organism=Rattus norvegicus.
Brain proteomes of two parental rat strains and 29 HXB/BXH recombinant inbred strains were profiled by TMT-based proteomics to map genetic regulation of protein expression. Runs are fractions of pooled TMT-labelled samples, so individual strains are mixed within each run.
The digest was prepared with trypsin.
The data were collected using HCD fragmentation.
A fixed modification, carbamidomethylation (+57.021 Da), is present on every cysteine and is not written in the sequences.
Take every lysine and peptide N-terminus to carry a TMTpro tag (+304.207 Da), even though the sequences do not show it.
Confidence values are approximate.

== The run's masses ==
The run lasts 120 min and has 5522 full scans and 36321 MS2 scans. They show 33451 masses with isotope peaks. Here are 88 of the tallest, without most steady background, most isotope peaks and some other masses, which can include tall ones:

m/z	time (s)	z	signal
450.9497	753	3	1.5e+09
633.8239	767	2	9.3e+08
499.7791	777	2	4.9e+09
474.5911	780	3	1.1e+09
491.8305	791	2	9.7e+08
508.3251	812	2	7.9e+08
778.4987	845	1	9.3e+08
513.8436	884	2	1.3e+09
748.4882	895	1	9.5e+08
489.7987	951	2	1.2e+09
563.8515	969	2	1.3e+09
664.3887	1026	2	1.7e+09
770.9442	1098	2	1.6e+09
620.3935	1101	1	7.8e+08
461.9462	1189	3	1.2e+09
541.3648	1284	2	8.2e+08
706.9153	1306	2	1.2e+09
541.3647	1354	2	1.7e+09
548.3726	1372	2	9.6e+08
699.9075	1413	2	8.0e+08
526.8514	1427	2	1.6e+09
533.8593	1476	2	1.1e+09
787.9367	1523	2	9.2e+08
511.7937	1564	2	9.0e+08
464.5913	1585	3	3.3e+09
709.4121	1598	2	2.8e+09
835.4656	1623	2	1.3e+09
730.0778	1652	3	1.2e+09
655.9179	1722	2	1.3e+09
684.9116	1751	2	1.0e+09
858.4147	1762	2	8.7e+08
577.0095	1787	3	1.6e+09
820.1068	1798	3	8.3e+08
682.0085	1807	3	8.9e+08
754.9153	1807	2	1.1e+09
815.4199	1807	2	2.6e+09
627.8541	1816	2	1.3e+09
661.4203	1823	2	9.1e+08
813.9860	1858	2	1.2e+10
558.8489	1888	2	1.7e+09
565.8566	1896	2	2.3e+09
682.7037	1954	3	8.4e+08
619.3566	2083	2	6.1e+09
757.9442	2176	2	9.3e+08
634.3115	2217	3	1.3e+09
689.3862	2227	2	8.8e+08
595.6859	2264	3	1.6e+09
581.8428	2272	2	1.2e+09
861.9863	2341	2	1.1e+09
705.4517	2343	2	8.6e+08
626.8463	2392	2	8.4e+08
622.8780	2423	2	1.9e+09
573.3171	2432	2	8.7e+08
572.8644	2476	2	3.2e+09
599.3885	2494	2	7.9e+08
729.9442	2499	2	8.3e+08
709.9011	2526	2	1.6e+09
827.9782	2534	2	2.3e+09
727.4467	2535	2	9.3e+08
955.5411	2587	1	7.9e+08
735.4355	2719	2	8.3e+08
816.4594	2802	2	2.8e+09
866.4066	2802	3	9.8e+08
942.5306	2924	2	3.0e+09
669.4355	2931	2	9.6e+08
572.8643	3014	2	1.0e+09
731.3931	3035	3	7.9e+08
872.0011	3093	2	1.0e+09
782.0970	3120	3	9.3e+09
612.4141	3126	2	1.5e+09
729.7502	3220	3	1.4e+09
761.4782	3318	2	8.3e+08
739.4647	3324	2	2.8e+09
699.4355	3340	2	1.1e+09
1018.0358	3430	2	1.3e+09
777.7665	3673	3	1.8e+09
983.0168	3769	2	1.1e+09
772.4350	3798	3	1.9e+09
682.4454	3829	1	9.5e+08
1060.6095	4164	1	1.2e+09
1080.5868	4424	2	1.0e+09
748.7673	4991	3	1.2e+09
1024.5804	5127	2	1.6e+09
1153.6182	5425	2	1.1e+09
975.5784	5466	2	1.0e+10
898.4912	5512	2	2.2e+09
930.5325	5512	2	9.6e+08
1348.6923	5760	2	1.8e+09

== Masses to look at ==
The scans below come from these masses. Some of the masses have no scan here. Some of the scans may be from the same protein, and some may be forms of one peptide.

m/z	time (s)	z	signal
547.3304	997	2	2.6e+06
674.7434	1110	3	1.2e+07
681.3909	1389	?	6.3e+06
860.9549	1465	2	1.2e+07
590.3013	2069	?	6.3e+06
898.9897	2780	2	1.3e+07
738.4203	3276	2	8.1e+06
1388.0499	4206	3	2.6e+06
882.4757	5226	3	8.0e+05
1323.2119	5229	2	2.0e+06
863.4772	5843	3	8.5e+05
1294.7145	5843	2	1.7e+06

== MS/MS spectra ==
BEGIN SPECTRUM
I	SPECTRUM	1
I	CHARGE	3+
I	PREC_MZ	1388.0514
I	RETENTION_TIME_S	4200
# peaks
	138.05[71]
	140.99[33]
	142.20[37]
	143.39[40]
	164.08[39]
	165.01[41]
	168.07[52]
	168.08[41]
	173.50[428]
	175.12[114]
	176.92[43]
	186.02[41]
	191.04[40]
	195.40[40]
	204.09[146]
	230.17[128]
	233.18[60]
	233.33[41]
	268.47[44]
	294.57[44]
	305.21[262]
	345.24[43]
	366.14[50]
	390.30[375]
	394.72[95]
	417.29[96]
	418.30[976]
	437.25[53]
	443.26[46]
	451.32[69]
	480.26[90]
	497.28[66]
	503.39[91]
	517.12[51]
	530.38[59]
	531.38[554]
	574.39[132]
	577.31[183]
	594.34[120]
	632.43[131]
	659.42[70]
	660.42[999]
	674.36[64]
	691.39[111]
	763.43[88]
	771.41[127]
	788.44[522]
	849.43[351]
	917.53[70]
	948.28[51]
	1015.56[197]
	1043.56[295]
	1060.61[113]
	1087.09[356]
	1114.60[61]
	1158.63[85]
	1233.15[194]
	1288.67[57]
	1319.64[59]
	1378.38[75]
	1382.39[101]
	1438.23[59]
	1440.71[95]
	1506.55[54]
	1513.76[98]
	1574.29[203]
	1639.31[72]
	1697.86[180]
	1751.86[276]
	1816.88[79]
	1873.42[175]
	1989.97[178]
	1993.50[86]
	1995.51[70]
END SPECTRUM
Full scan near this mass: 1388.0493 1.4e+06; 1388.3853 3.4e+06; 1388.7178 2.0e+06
Possible identities:
1) LLEPEEPGLSRPPLPQDYEPPSQSSAPSAPPPPPQR 90%
Ion assignments: 175.12 y1, 305.21 whole tag, 390.30 a1, 394.72 y7(2+), 418.30 b1, 480.26 y4-NH3, 497.28 y4, 503.39 a2, 531.38 b2, 577.31 y5-NH3, 594.34 y5, 632.43 a3, 660.42 b3, 674.36 y6-NH3, 691.39 y6, 763.43 b11(2+), 771.41 y7-NH3, 788.44 y7, 849.43 y17(2+), 1015.56 b6, 1043.56 y10, 1087.09 b17(2+), 1114.60 y11, 1233.15 b19(2+), 1288.67 y13, 1382.39 prec-NH3(3+), 1440.71 y27(2+), 1574.29 y30(2+), 1697.86 y17, 1751.86 y33(2+), 1989.97 y19

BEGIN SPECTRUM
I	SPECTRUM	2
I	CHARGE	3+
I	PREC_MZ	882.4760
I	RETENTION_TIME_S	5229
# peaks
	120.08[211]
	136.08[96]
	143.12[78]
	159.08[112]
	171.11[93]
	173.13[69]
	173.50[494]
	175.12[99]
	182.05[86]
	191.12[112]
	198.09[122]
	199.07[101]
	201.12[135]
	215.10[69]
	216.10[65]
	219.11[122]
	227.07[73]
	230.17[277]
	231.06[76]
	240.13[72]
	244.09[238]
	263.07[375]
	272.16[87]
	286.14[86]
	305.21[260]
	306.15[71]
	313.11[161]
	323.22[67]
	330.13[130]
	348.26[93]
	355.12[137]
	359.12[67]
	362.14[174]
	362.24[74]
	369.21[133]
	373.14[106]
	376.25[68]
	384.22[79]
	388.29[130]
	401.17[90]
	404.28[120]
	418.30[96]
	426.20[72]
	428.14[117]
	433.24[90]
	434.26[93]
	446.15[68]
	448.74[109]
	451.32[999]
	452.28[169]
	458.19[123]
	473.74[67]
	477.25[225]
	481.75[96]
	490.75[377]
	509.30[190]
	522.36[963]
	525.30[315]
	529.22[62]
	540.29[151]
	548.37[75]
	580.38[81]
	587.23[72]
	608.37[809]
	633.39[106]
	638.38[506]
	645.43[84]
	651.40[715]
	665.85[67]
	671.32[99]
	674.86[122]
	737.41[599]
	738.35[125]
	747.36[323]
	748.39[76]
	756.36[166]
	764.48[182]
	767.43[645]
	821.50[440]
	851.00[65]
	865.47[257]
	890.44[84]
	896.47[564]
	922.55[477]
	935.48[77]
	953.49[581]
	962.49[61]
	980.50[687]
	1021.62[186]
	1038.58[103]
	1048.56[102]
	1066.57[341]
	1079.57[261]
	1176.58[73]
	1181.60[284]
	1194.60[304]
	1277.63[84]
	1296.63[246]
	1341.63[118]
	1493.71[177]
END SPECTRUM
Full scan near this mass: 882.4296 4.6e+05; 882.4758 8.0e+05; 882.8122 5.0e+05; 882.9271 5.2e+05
Possible identities:
1) GYLEEGLDDQSIVTGLEAK 99%
Ion assignments: 136.08 imm Y, 143.12 int GL-CO, 159.08 int TG, 171.11 int GL, 173.13 int SI-CO, 198.09 int QS-H2O, 201.12 int SI, 216.10 int QS, 231.06 int DD, 244.09 int DQ, 272.16 int TGL, 286.14 int GLD, 305.21 whole tag, 359.12 int DDQ, 362.24 b1, 401.17 int GLDD, 446.15 int DDQS, 451.32 y1, 522.36 y2, 525.30 b2, 633.39 y3-H2O, 638.38 b3, 651.40 y3, 764.48 y4, 767.43 b4, 821.50 y5, 896.47 b5, 922.55 y6, 935.48 b6-H2O, 953.49 b6, 1021.62 y7, 1038.58 a7, 1048.56 b7-H2O, 1066.57 b7, 1181.60 b8, 1296.63 b9, 1493.71 b11-H2O

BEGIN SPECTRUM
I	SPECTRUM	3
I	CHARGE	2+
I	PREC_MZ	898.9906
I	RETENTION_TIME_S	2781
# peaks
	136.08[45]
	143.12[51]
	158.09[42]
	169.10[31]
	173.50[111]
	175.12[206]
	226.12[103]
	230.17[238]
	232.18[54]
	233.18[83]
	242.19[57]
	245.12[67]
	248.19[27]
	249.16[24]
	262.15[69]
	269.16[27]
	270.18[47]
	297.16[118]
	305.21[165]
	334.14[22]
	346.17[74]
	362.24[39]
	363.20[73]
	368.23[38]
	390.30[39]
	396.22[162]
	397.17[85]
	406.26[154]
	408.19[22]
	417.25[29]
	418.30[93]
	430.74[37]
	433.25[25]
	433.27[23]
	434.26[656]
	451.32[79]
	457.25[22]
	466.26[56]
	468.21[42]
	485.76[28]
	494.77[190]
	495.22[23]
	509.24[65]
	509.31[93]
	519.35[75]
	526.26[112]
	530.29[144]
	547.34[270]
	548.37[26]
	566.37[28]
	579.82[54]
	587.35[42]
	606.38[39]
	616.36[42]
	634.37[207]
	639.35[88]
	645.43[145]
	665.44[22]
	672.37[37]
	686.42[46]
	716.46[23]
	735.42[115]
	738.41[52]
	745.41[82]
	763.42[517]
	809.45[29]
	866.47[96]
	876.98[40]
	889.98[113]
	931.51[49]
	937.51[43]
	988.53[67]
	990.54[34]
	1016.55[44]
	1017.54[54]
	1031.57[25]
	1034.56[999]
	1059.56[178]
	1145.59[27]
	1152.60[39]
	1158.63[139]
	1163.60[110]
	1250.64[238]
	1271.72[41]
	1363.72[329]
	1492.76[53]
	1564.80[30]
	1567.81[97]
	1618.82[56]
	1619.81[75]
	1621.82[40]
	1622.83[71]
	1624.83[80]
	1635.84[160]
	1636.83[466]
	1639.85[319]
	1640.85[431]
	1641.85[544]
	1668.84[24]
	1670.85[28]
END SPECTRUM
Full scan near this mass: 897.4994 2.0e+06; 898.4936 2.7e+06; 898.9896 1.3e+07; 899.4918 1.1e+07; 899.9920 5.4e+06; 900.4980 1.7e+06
Possible identities:
1) ELSEPAGAVIYTSR 99%
Ion assignments: 136.08 imm Y, 158.09 y1-NH3, 169.10 int PA, 175.12 y1, 226.12 int PAG, 245.12 y2-NH3, 262.15 y2, 297.16 int PAGA, 305.21 whole tag, 346.17 y3-NH3, 363.20 y3, 396.22 y7-H2O(2+), 406.26 a1, 434.26 b1, 509.24 y4-NH3, 509.31 int PAGAVI, 519.35 a2, 526.26 y4, 547.34 b2, 606.38 a3, 616.36 b3-H2O, 634.37 b3, 639.35 y5, 735.42 a4, 738.41 y6, 745.41 b4-H2O, 763.42 b4, 809.45 y7, 866.47 y8, 889.98 prec-H2O(2+), 931.51 b6, 937.51 y9, 988.53 b7, 1016.55 y10-H2O, 1017.54 y10-NH3, 1031.57 a8, 1034.56 y10, 1059.56 b8, 1145.59 y11-H2O, 1158.63 b9, 1163.60 y11, 1250.64 y12, 1271.72 b10, 1363.72 y13
Looks chimeric with: GPQVYTMAPPK/2 at m/z 899.01, with 451.32 y1, 548.37 y2, 587.35 b3, 645.43 y3, 686.42 b4, 716.46 y4, 1152.60 b8

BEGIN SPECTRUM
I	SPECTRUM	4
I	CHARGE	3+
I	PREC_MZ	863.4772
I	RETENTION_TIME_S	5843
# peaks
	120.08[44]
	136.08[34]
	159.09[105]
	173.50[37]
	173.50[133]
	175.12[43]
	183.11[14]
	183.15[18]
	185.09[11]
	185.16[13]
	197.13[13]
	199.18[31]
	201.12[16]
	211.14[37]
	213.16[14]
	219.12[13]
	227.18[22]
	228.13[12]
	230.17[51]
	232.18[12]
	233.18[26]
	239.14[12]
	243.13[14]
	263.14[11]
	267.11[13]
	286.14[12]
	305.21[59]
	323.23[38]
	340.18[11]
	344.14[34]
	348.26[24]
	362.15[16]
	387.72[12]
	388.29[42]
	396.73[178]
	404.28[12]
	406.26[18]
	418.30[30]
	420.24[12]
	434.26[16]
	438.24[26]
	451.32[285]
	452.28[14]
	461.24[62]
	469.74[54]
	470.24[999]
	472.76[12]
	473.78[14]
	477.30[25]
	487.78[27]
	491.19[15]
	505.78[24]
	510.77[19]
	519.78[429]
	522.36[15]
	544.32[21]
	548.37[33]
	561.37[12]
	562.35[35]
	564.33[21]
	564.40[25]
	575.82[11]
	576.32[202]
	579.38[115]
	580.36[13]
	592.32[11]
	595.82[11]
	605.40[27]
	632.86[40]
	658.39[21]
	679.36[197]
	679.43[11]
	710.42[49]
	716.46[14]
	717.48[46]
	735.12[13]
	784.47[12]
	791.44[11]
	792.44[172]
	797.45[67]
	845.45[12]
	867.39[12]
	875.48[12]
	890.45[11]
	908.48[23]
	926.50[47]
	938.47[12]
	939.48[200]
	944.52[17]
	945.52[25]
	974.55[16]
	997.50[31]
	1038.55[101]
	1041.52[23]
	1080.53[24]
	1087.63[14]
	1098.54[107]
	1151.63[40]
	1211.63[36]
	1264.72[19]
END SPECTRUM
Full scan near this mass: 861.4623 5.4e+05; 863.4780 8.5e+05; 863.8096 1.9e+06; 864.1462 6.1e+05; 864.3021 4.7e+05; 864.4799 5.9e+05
Possible identities:
1) TASDLM[Oxidation]VLLLLGDESMQK 99%
Ion assignments: 286.14 int LGD, 305.21 whole tag, 406.26 b1, 451.32 y1, 477.30 b2, 561.37 y2-H2O, 562.35 y2-NH3, 564.33 b3, 579.38 y2, 679.36 b4, 710.42 y3, 792.44 b5, 797.45 y4, 875.48 b6-CH4SO, 908.48 y5-H2O, 926.50 y5, 939.48 b6, 974.55 b7-CH4SO, 1038.55 b7, 1041.52 y6, 1080.53 y7-H2O, 1087.63 b8-CH4SO, 1098.54 y7, 1151.63 b8, 1211.63 y8, 1264.72 b9

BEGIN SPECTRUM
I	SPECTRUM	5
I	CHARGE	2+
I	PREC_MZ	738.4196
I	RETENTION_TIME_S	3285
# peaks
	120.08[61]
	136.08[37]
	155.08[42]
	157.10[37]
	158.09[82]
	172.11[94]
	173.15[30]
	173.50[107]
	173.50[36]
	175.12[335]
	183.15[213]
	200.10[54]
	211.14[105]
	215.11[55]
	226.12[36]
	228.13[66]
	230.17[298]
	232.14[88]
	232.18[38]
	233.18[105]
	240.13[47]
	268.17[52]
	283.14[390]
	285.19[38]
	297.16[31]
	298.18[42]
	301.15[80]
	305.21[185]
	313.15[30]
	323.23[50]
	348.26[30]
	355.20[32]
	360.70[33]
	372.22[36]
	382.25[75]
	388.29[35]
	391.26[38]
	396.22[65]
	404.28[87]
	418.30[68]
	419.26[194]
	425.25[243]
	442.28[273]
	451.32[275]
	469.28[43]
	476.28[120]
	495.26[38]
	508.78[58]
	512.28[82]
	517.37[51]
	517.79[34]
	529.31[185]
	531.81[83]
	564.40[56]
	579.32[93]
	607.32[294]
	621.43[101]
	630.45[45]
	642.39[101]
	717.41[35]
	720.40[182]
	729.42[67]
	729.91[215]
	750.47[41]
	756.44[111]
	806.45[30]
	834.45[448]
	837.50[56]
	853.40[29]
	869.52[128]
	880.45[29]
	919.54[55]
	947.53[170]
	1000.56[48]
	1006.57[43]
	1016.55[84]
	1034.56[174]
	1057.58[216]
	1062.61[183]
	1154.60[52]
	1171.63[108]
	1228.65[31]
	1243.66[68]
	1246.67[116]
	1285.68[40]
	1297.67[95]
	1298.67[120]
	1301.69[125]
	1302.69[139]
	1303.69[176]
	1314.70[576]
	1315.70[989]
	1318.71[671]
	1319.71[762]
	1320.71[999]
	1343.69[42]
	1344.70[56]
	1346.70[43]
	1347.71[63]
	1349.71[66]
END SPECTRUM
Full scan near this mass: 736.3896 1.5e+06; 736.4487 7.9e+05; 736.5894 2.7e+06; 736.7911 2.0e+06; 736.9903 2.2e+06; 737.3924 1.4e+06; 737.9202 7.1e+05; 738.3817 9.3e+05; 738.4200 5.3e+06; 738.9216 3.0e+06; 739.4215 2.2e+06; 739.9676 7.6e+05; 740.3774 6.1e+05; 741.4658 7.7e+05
Possible identities:
1) NGMLNISPIGR 99%
Ion assignments: 158.09 y1-NH3, 175.12 y1, 215.11 y2-NH3, 232.14 y2, 268.17 int PIG, 298.18 int ISP, 305.21 whole tag, 355.20 int SPIG, 391.26 a1, 419.26 b1, 425.25 y4-NH3, 442.28 y4, 476.28 b2, 512.28 y5-NH3, 529.31 y5, 579.32 a3, 607.32 b3, 642.39 y6, 720.40 b4, 729.42 prec-H2O(2+), 729.91 prec-NH3(2+), 756.44 y7, 806.45 a5, 834.45 b5, 869.52 y8, 919.54 a6, 947.53 b6, 1000.56 y9, 1006.57 a7, 1016.55 b7-H2O, 1034.56 b7, 1057.58 y10

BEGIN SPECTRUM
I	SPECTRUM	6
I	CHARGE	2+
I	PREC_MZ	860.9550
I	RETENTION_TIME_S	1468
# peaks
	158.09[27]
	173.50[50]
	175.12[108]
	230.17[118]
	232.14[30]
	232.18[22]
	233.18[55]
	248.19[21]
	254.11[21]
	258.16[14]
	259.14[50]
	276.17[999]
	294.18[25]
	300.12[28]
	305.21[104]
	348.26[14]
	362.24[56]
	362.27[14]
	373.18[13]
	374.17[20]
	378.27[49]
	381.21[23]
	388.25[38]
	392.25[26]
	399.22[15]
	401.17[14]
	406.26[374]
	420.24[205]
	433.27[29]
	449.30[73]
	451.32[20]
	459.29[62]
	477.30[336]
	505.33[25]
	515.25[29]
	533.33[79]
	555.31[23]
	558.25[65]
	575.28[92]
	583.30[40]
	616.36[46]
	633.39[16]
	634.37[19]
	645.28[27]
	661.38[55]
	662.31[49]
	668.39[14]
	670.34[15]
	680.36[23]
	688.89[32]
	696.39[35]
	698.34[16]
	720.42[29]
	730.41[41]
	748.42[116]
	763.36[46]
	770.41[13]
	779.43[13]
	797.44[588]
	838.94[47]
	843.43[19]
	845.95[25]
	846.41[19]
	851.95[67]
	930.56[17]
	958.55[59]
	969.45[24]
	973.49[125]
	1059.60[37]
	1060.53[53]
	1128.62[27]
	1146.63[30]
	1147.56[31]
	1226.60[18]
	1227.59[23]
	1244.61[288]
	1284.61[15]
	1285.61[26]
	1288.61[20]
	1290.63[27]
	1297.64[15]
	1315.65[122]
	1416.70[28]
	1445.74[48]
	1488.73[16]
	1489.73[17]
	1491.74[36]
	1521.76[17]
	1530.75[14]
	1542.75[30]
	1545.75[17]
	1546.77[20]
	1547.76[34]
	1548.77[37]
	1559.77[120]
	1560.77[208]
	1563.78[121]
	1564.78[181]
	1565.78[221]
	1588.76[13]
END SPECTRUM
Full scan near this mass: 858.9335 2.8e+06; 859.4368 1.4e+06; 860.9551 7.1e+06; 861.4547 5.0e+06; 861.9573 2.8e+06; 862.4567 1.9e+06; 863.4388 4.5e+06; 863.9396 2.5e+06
Possible identities:
1) TAPSSPLTSPSDTR 99%
Ion assignments: 158.09 y1-NH3, 175.12 y1, 258.16 y2-H2O, 259.14 y2-NH3, 276.17 y2, 300.12 int PSD, 305.21 whole tag, 373.18 y3-H2O, 374.17 y3-NH3, 378.27 a1, 399.22 int SPLT, 401.17 int PSDT, 406.26 b1, 449.30 a2, 459.29 b2-H2O, 477.30 b2, 558.25 y5-NH3, 575.28 y5, 583.30 int PSSPLT, 633.39 a4, 645.28 y6-NH3, 661.38 b4, 662.31 y6, 720.42 a5, 730.41 b5-H2O, 748.42 b5, 763.36 y7, 851.95 prec-H2O(2+), 930.56 a7, 958.55 b7, 973.49 y9, 1059.60 b8, 1060.53 y10, 1128.62 b9-H2O, 1146.63 b9, 1147.56 y11, 1226.60 y12-H2O, 1227.59 y12-NH3, 1244.61 y12, 1297.64 y13-H2O, 1315.65 y13, 1445.74 b12

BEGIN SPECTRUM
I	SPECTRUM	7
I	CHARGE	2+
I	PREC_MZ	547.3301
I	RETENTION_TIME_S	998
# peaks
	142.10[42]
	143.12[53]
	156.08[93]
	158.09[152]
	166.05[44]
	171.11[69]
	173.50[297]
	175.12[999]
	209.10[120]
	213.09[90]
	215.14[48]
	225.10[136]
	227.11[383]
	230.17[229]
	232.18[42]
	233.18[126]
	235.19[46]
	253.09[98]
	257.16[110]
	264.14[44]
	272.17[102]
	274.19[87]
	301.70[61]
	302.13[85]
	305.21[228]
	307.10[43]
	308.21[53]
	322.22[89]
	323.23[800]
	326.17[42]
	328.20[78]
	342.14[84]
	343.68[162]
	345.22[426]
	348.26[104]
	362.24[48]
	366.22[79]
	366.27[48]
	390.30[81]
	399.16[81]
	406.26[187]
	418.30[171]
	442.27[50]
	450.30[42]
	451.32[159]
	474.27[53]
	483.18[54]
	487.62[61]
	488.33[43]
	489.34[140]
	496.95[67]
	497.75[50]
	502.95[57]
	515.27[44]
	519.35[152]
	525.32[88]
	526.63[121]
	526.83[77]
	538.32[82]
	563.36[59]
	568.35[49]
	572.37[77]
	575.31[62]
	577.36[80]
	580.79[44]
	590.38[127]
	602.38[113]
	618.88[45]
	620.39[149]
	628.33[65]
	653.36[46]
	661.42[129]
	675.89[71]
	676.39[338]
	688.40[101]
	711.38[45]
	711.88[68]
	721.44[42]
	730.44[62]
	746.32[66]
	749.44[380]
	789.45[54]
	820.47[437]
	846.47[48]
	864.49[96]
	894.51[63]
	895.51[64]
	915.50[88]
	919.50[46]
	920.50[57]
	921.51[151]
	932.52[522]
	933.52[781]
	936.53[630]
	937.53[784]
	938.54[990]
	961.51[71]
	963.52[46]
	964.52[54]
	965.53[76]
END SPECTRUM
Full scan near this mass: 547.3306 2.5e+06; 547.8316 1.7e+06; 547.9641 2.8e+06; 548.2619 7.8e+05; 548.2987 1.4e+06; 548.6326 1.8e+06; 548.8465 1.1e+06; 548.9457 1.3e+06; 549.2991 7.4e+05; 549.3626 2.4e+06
Possible identities:
1) TITEAVR 99%
Ion assignments: 158.09 y1-NH3, 175.12 y1, 257.16 y2-NH3, 274.19 y2, 302.13 int TEA, 305.21 whole tag, 328.20 y3-NH3, 345.22 y3, 406.26 b1, 474.27 y4, 519.35 b2, 538.32 prec-H2O(2+), 575.31 y5, 602.38 b3-H2O, 620.39 b3, 688.40 y6, 721.44 a4, 749.44 b4, 820.47 b5

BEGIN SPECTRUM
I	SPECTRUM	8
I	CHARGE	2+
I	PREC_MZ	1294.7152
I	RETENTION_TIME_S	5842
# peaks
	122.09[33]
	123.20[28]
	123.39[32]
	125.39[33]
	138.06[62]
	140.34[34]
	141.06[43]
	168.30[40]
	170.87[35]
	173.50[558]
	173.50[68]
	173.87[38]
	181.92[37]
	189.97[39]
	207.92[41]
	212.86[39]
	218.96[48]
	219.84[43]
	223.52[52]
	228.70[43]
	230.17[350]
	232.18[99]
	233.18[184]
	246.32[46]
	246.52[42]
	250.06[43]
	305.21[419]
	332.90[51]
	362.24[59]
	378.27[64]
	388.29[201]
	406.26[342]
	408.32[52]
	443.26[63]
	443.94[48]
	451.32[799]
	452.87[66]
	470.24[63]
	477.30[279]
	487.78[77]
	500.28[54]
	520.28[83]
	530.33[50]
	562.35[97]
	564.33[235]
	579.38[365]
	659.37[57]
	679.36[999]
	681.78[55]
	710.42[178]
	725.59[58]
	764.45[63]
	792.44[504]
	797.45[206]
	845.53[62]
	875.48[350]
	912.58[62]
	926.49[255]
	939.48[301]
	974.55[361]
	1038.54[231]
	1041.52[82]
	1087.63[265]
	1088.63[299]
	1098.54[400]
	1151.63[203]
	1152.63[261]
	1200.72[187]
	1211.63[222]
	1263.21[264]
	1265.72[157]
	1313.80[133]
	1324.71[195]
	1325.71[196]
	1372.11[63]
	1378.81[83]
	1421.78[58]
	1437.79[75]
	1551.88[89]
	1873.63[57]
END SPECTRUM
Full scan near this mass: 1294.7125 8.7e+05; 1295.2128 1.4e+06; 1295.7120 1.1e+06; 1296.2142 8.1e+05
The same neutral mass as scan 4, at another charge and at about the same time. The peaks in common include that scan's y1, y2, y3, y4, y5, y6, y7 and y8.
Possible identities:
1) TASDLM[Oxidation]VLLLLGDESMQK 99%
Ion assignments: 305.21 whole tag, 378.27 a1, 406.26 b1, 451.32 y1, 477.30 b2, 562.35 y2-NH3, 564.33 b3, 579.38 y2, 679.36 b4, 710.42 y3, 764.45 a5, 792.44 b5, 797.45 y4, 875.48 b6-CH4SO, 926.49 y5, 939.48 b6, 974.55 b7-CH4SO, 1038.54 b7, 1041.52 y6, 1087.63 b8-CH4SO, 1088.63 b8-CH4SO M+1, 1098.54 y7, 1151.63 b8, 1152.63 b8 M+1, 1200.72 b9-CH4SO, 1211.63 y8, 1313.80 b10-CH4SO, 1324.71 y9, 1325.71 y9 M+1, 1437.79 y10

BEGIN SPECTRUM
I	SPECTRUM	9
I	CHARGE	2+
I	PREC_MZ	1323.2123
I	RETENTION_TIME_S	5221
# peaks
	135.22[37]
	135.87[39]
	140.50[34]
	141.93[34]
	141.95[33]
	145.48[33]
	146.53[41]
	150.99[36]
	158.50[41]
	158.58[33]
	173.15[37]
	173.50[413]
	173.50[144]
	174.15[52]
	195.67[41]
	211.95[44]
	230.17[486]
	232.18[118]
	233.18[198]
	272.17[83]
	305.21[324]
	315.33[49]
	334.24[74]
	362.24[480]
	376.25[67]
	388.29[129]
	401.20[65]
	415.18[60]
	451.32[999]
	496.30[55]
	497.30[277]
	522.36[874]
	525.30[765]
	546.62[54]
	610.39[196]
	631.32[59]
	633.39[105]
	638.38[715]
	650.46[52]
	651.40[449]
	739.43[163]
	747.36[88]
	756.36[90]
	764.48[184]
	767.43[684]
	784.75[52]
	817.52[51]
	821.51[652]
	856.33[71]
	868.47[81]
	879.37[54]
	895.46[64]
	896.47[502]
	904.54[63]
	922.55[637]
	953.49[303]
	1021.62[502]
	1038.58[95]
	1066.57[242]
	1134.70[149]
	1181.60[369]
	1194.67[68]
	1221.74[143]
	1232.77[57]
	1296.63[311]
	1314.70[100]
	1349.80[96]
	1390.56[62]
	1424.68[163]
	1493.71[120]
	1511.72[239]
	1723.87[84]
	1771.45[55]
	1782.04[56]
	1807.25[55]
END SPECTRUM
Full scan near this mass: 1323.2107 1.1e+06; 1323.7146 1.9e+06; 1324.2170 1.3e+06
Same neutral mass as scan 2, at another charge and at about the same time. The peaks in common include scan 2's b9, y1, y2, y3, y4, y5, y6 and y7.
Possible identities:
1) GYLEEGLDDQSIVTGLEAK 99%
Ion assignments: 305.21 whole tag, 334.24 a1, 362.24 b1, 401.20 int TGLE, 415.18 int EGLD, 451.32 y1, 497.30 a2, 522.36 y2, 525.30 b2, 610.39 a3, 633.39 y3-H2O, 638.38 b3, 651.40 y3, 739.43 a4, 764.48 y4, 767.43 b4, 821.51 y5, 868.47 a5, 896.47 b5, 904.54 y6-H2O, 922.55 y6, 953.49 b6, 1021.62 y7, 1038.58 a7, 1066.57 b7, 1134.70 y8, 1181.60 b8, 1221.74 y9, 1296.63 b9, 1314.70 prec-NH3(2+), 1349.80 y10, 1424.68 b10, 1493.71 b11-H2O, 1511.72 b11, 1723.87 b13

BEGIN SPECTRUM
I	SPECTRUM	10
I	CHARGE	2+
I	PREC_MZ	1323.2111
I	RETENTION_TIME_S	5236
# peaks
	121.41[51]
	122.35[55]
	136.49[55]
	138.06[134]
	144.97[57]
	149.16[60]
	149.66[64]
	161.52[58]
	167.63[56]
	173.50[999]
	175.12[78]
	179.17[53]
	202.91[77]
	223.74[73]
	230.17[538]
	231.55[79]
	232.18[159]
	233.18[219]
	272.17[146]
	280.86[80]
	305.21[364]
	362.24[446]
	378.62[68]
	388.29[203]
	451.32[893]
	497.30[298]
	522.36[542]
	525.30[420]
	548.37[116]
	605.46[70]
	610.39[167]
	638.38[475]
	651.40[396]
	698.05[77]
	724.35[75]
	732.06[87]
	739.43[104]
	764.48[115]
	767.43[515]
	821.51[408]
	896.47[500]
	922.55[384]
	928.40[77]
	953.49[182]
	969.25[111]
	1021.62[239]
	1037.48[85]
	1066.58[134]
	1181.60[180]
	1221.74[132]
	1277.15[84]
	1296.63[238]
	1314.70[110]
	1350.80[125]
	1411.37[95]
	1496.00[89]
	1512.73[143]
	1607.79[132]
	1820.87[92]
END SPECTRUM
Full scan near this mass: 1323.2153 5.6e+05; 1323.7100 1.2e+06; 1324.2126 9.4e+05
Same neutral mass as scan 2, at another charge and at about the same time. Shared peaks include scan 2's b9, y1, y2, y3, y4, y5, y6 and y7.
Possible identities:
1) GYLEEGLDDQSIVTGLEAK 99%
Ion assignments: 305.21 whole tag, 362.24 b1, 451.32 y1, 497.30 a2, 522.36 y2, 525.30 b2, 610.39 a3, 638.38 b3, 651.40 y3, 739.43 a4, 764.48 y4, 767.43 b4, 821.51 y5, 896.47 b5, 922.55 y6, 953.49 b6, 1021.62 y7, 1066.58 b7, 1181.60 b8, 1221.74 y9, 1296.63 b9, 1314.70 prec-NH3(2+)

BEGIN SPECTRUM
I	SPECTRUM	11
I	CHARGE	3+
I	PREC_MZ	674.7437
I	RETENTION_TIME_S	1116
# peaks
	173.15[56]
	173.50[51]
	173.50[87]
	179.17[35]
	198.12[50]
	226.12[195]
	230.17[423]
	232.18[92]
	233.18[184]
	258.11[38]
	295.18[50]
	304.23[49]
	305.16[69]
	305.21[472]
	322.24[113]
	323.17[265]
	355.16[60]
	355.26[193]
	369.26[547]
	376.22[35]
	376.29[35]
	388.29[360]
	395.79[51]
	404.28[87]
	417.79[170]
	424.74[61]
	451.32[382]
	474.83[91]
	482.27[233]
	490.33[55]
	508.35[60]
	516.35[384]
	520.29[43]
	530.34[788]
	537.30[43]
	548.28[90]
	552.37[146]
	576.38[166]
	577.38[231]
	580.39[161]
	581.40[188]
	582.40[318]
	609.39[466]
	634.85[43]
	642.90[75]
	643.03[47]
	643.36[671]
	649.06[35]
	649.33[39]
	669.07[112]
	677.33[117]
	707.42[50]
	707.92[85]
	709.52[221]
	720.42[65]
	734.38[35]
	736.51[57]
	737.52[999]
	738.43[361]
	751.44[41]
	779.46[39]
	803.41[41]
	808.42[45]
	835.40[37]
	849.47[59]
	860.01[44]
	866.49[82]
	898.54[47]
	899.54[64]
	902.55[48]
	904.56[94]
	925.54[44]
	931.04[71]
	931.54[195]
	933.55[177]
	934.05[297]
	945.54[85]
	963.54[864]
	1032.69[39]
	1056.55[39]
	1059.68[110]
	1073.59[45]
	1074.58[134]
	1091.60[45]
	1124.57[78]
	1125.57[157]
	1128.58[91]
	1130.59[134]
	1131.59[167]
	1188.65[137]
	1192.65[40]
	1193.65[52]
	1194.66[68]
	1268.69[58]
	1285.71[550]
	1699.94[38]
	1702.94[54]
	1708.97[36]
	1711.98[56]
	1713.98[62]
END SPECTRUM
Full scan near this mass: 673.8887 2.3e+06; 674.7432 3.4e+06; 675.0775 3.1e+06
Possible identities:
1) KPPQPQEGTK 99%
Ion assignments: 198.12 int PQ-CO, 226.12 int PQ, 258.11 int QE, 305.21 whole tag, 323.17 int PPQ, 355.16 int PQE, 369.26 b1(2+), 417.79 b2(2+), 424.74 y5-H2O(2+), 451.32 y1, 482.27 y6(2+), 530.34 b4(2+), 537.30 y7-H2O(2+), 548.28 int PPQPQ, 552.37 y2, 609.39 y3, 634.85 y9-NH3(2+), 642.90 b6(2+), 643.36 y9(2+), 669.07 prec-NH3(3+), 677.33 int PPQPQE, 707.42 b7(2+), 707.92 b7(2+) M+1, 709.52 a1, 720.42 y4-H2O, 737.52 b1, 738.43 y4, 849.47 y5-NH3, 866.49 y5, 963.54 y6, 1059.68 b4, 1073.59 y7-H2O, 1074.58 y7-NH3, 1091.60 y7, 1188.65 y8, 1285.71 y9

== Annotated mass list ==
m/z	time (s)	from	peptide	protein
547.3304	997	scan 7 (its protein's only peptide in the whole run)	TITEAVR	Abca3 (rests on one peptide)
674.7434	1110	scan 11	KPPQPQEGTK	Tex2
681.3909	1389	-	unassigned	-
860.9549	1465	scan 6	TAPSSPLTSPSDTR	Tex2
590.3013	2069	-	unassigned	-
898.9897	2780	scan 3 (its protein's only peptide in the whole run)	ELSEPAGAVIYTSR	Pfas (rests on one peptide)
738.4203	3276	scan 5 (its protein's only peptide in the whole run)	NGMLNISPIGR	Pmm1 (rests on one peptide)
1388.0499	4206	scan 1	LLEPEEPGLSRPPLPQDYEPPSQSSAPSAPPPPPQR	Afdn
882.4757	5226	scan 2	GYLEEGLDDQSIVTGLEAK	Tex2
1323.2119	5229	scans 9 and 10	GYLEEGLDDQSIVTGLEAK	Tex2
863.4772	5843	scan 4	TASDLM[Oxidation]VLLLLGDESMQK	Rap1gds1
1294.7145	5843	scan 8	TASDLM[Oxidation]VLLLLGDESMQK	Rap1gds1

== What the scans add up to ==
- Scans 2, 6, 9, 10 and 11: 3 peptides of Testis expressed 2 (Tex2, G3V9L1). These scans cover residues 54-72, 262-275 and 667-676 of its 1122 residues.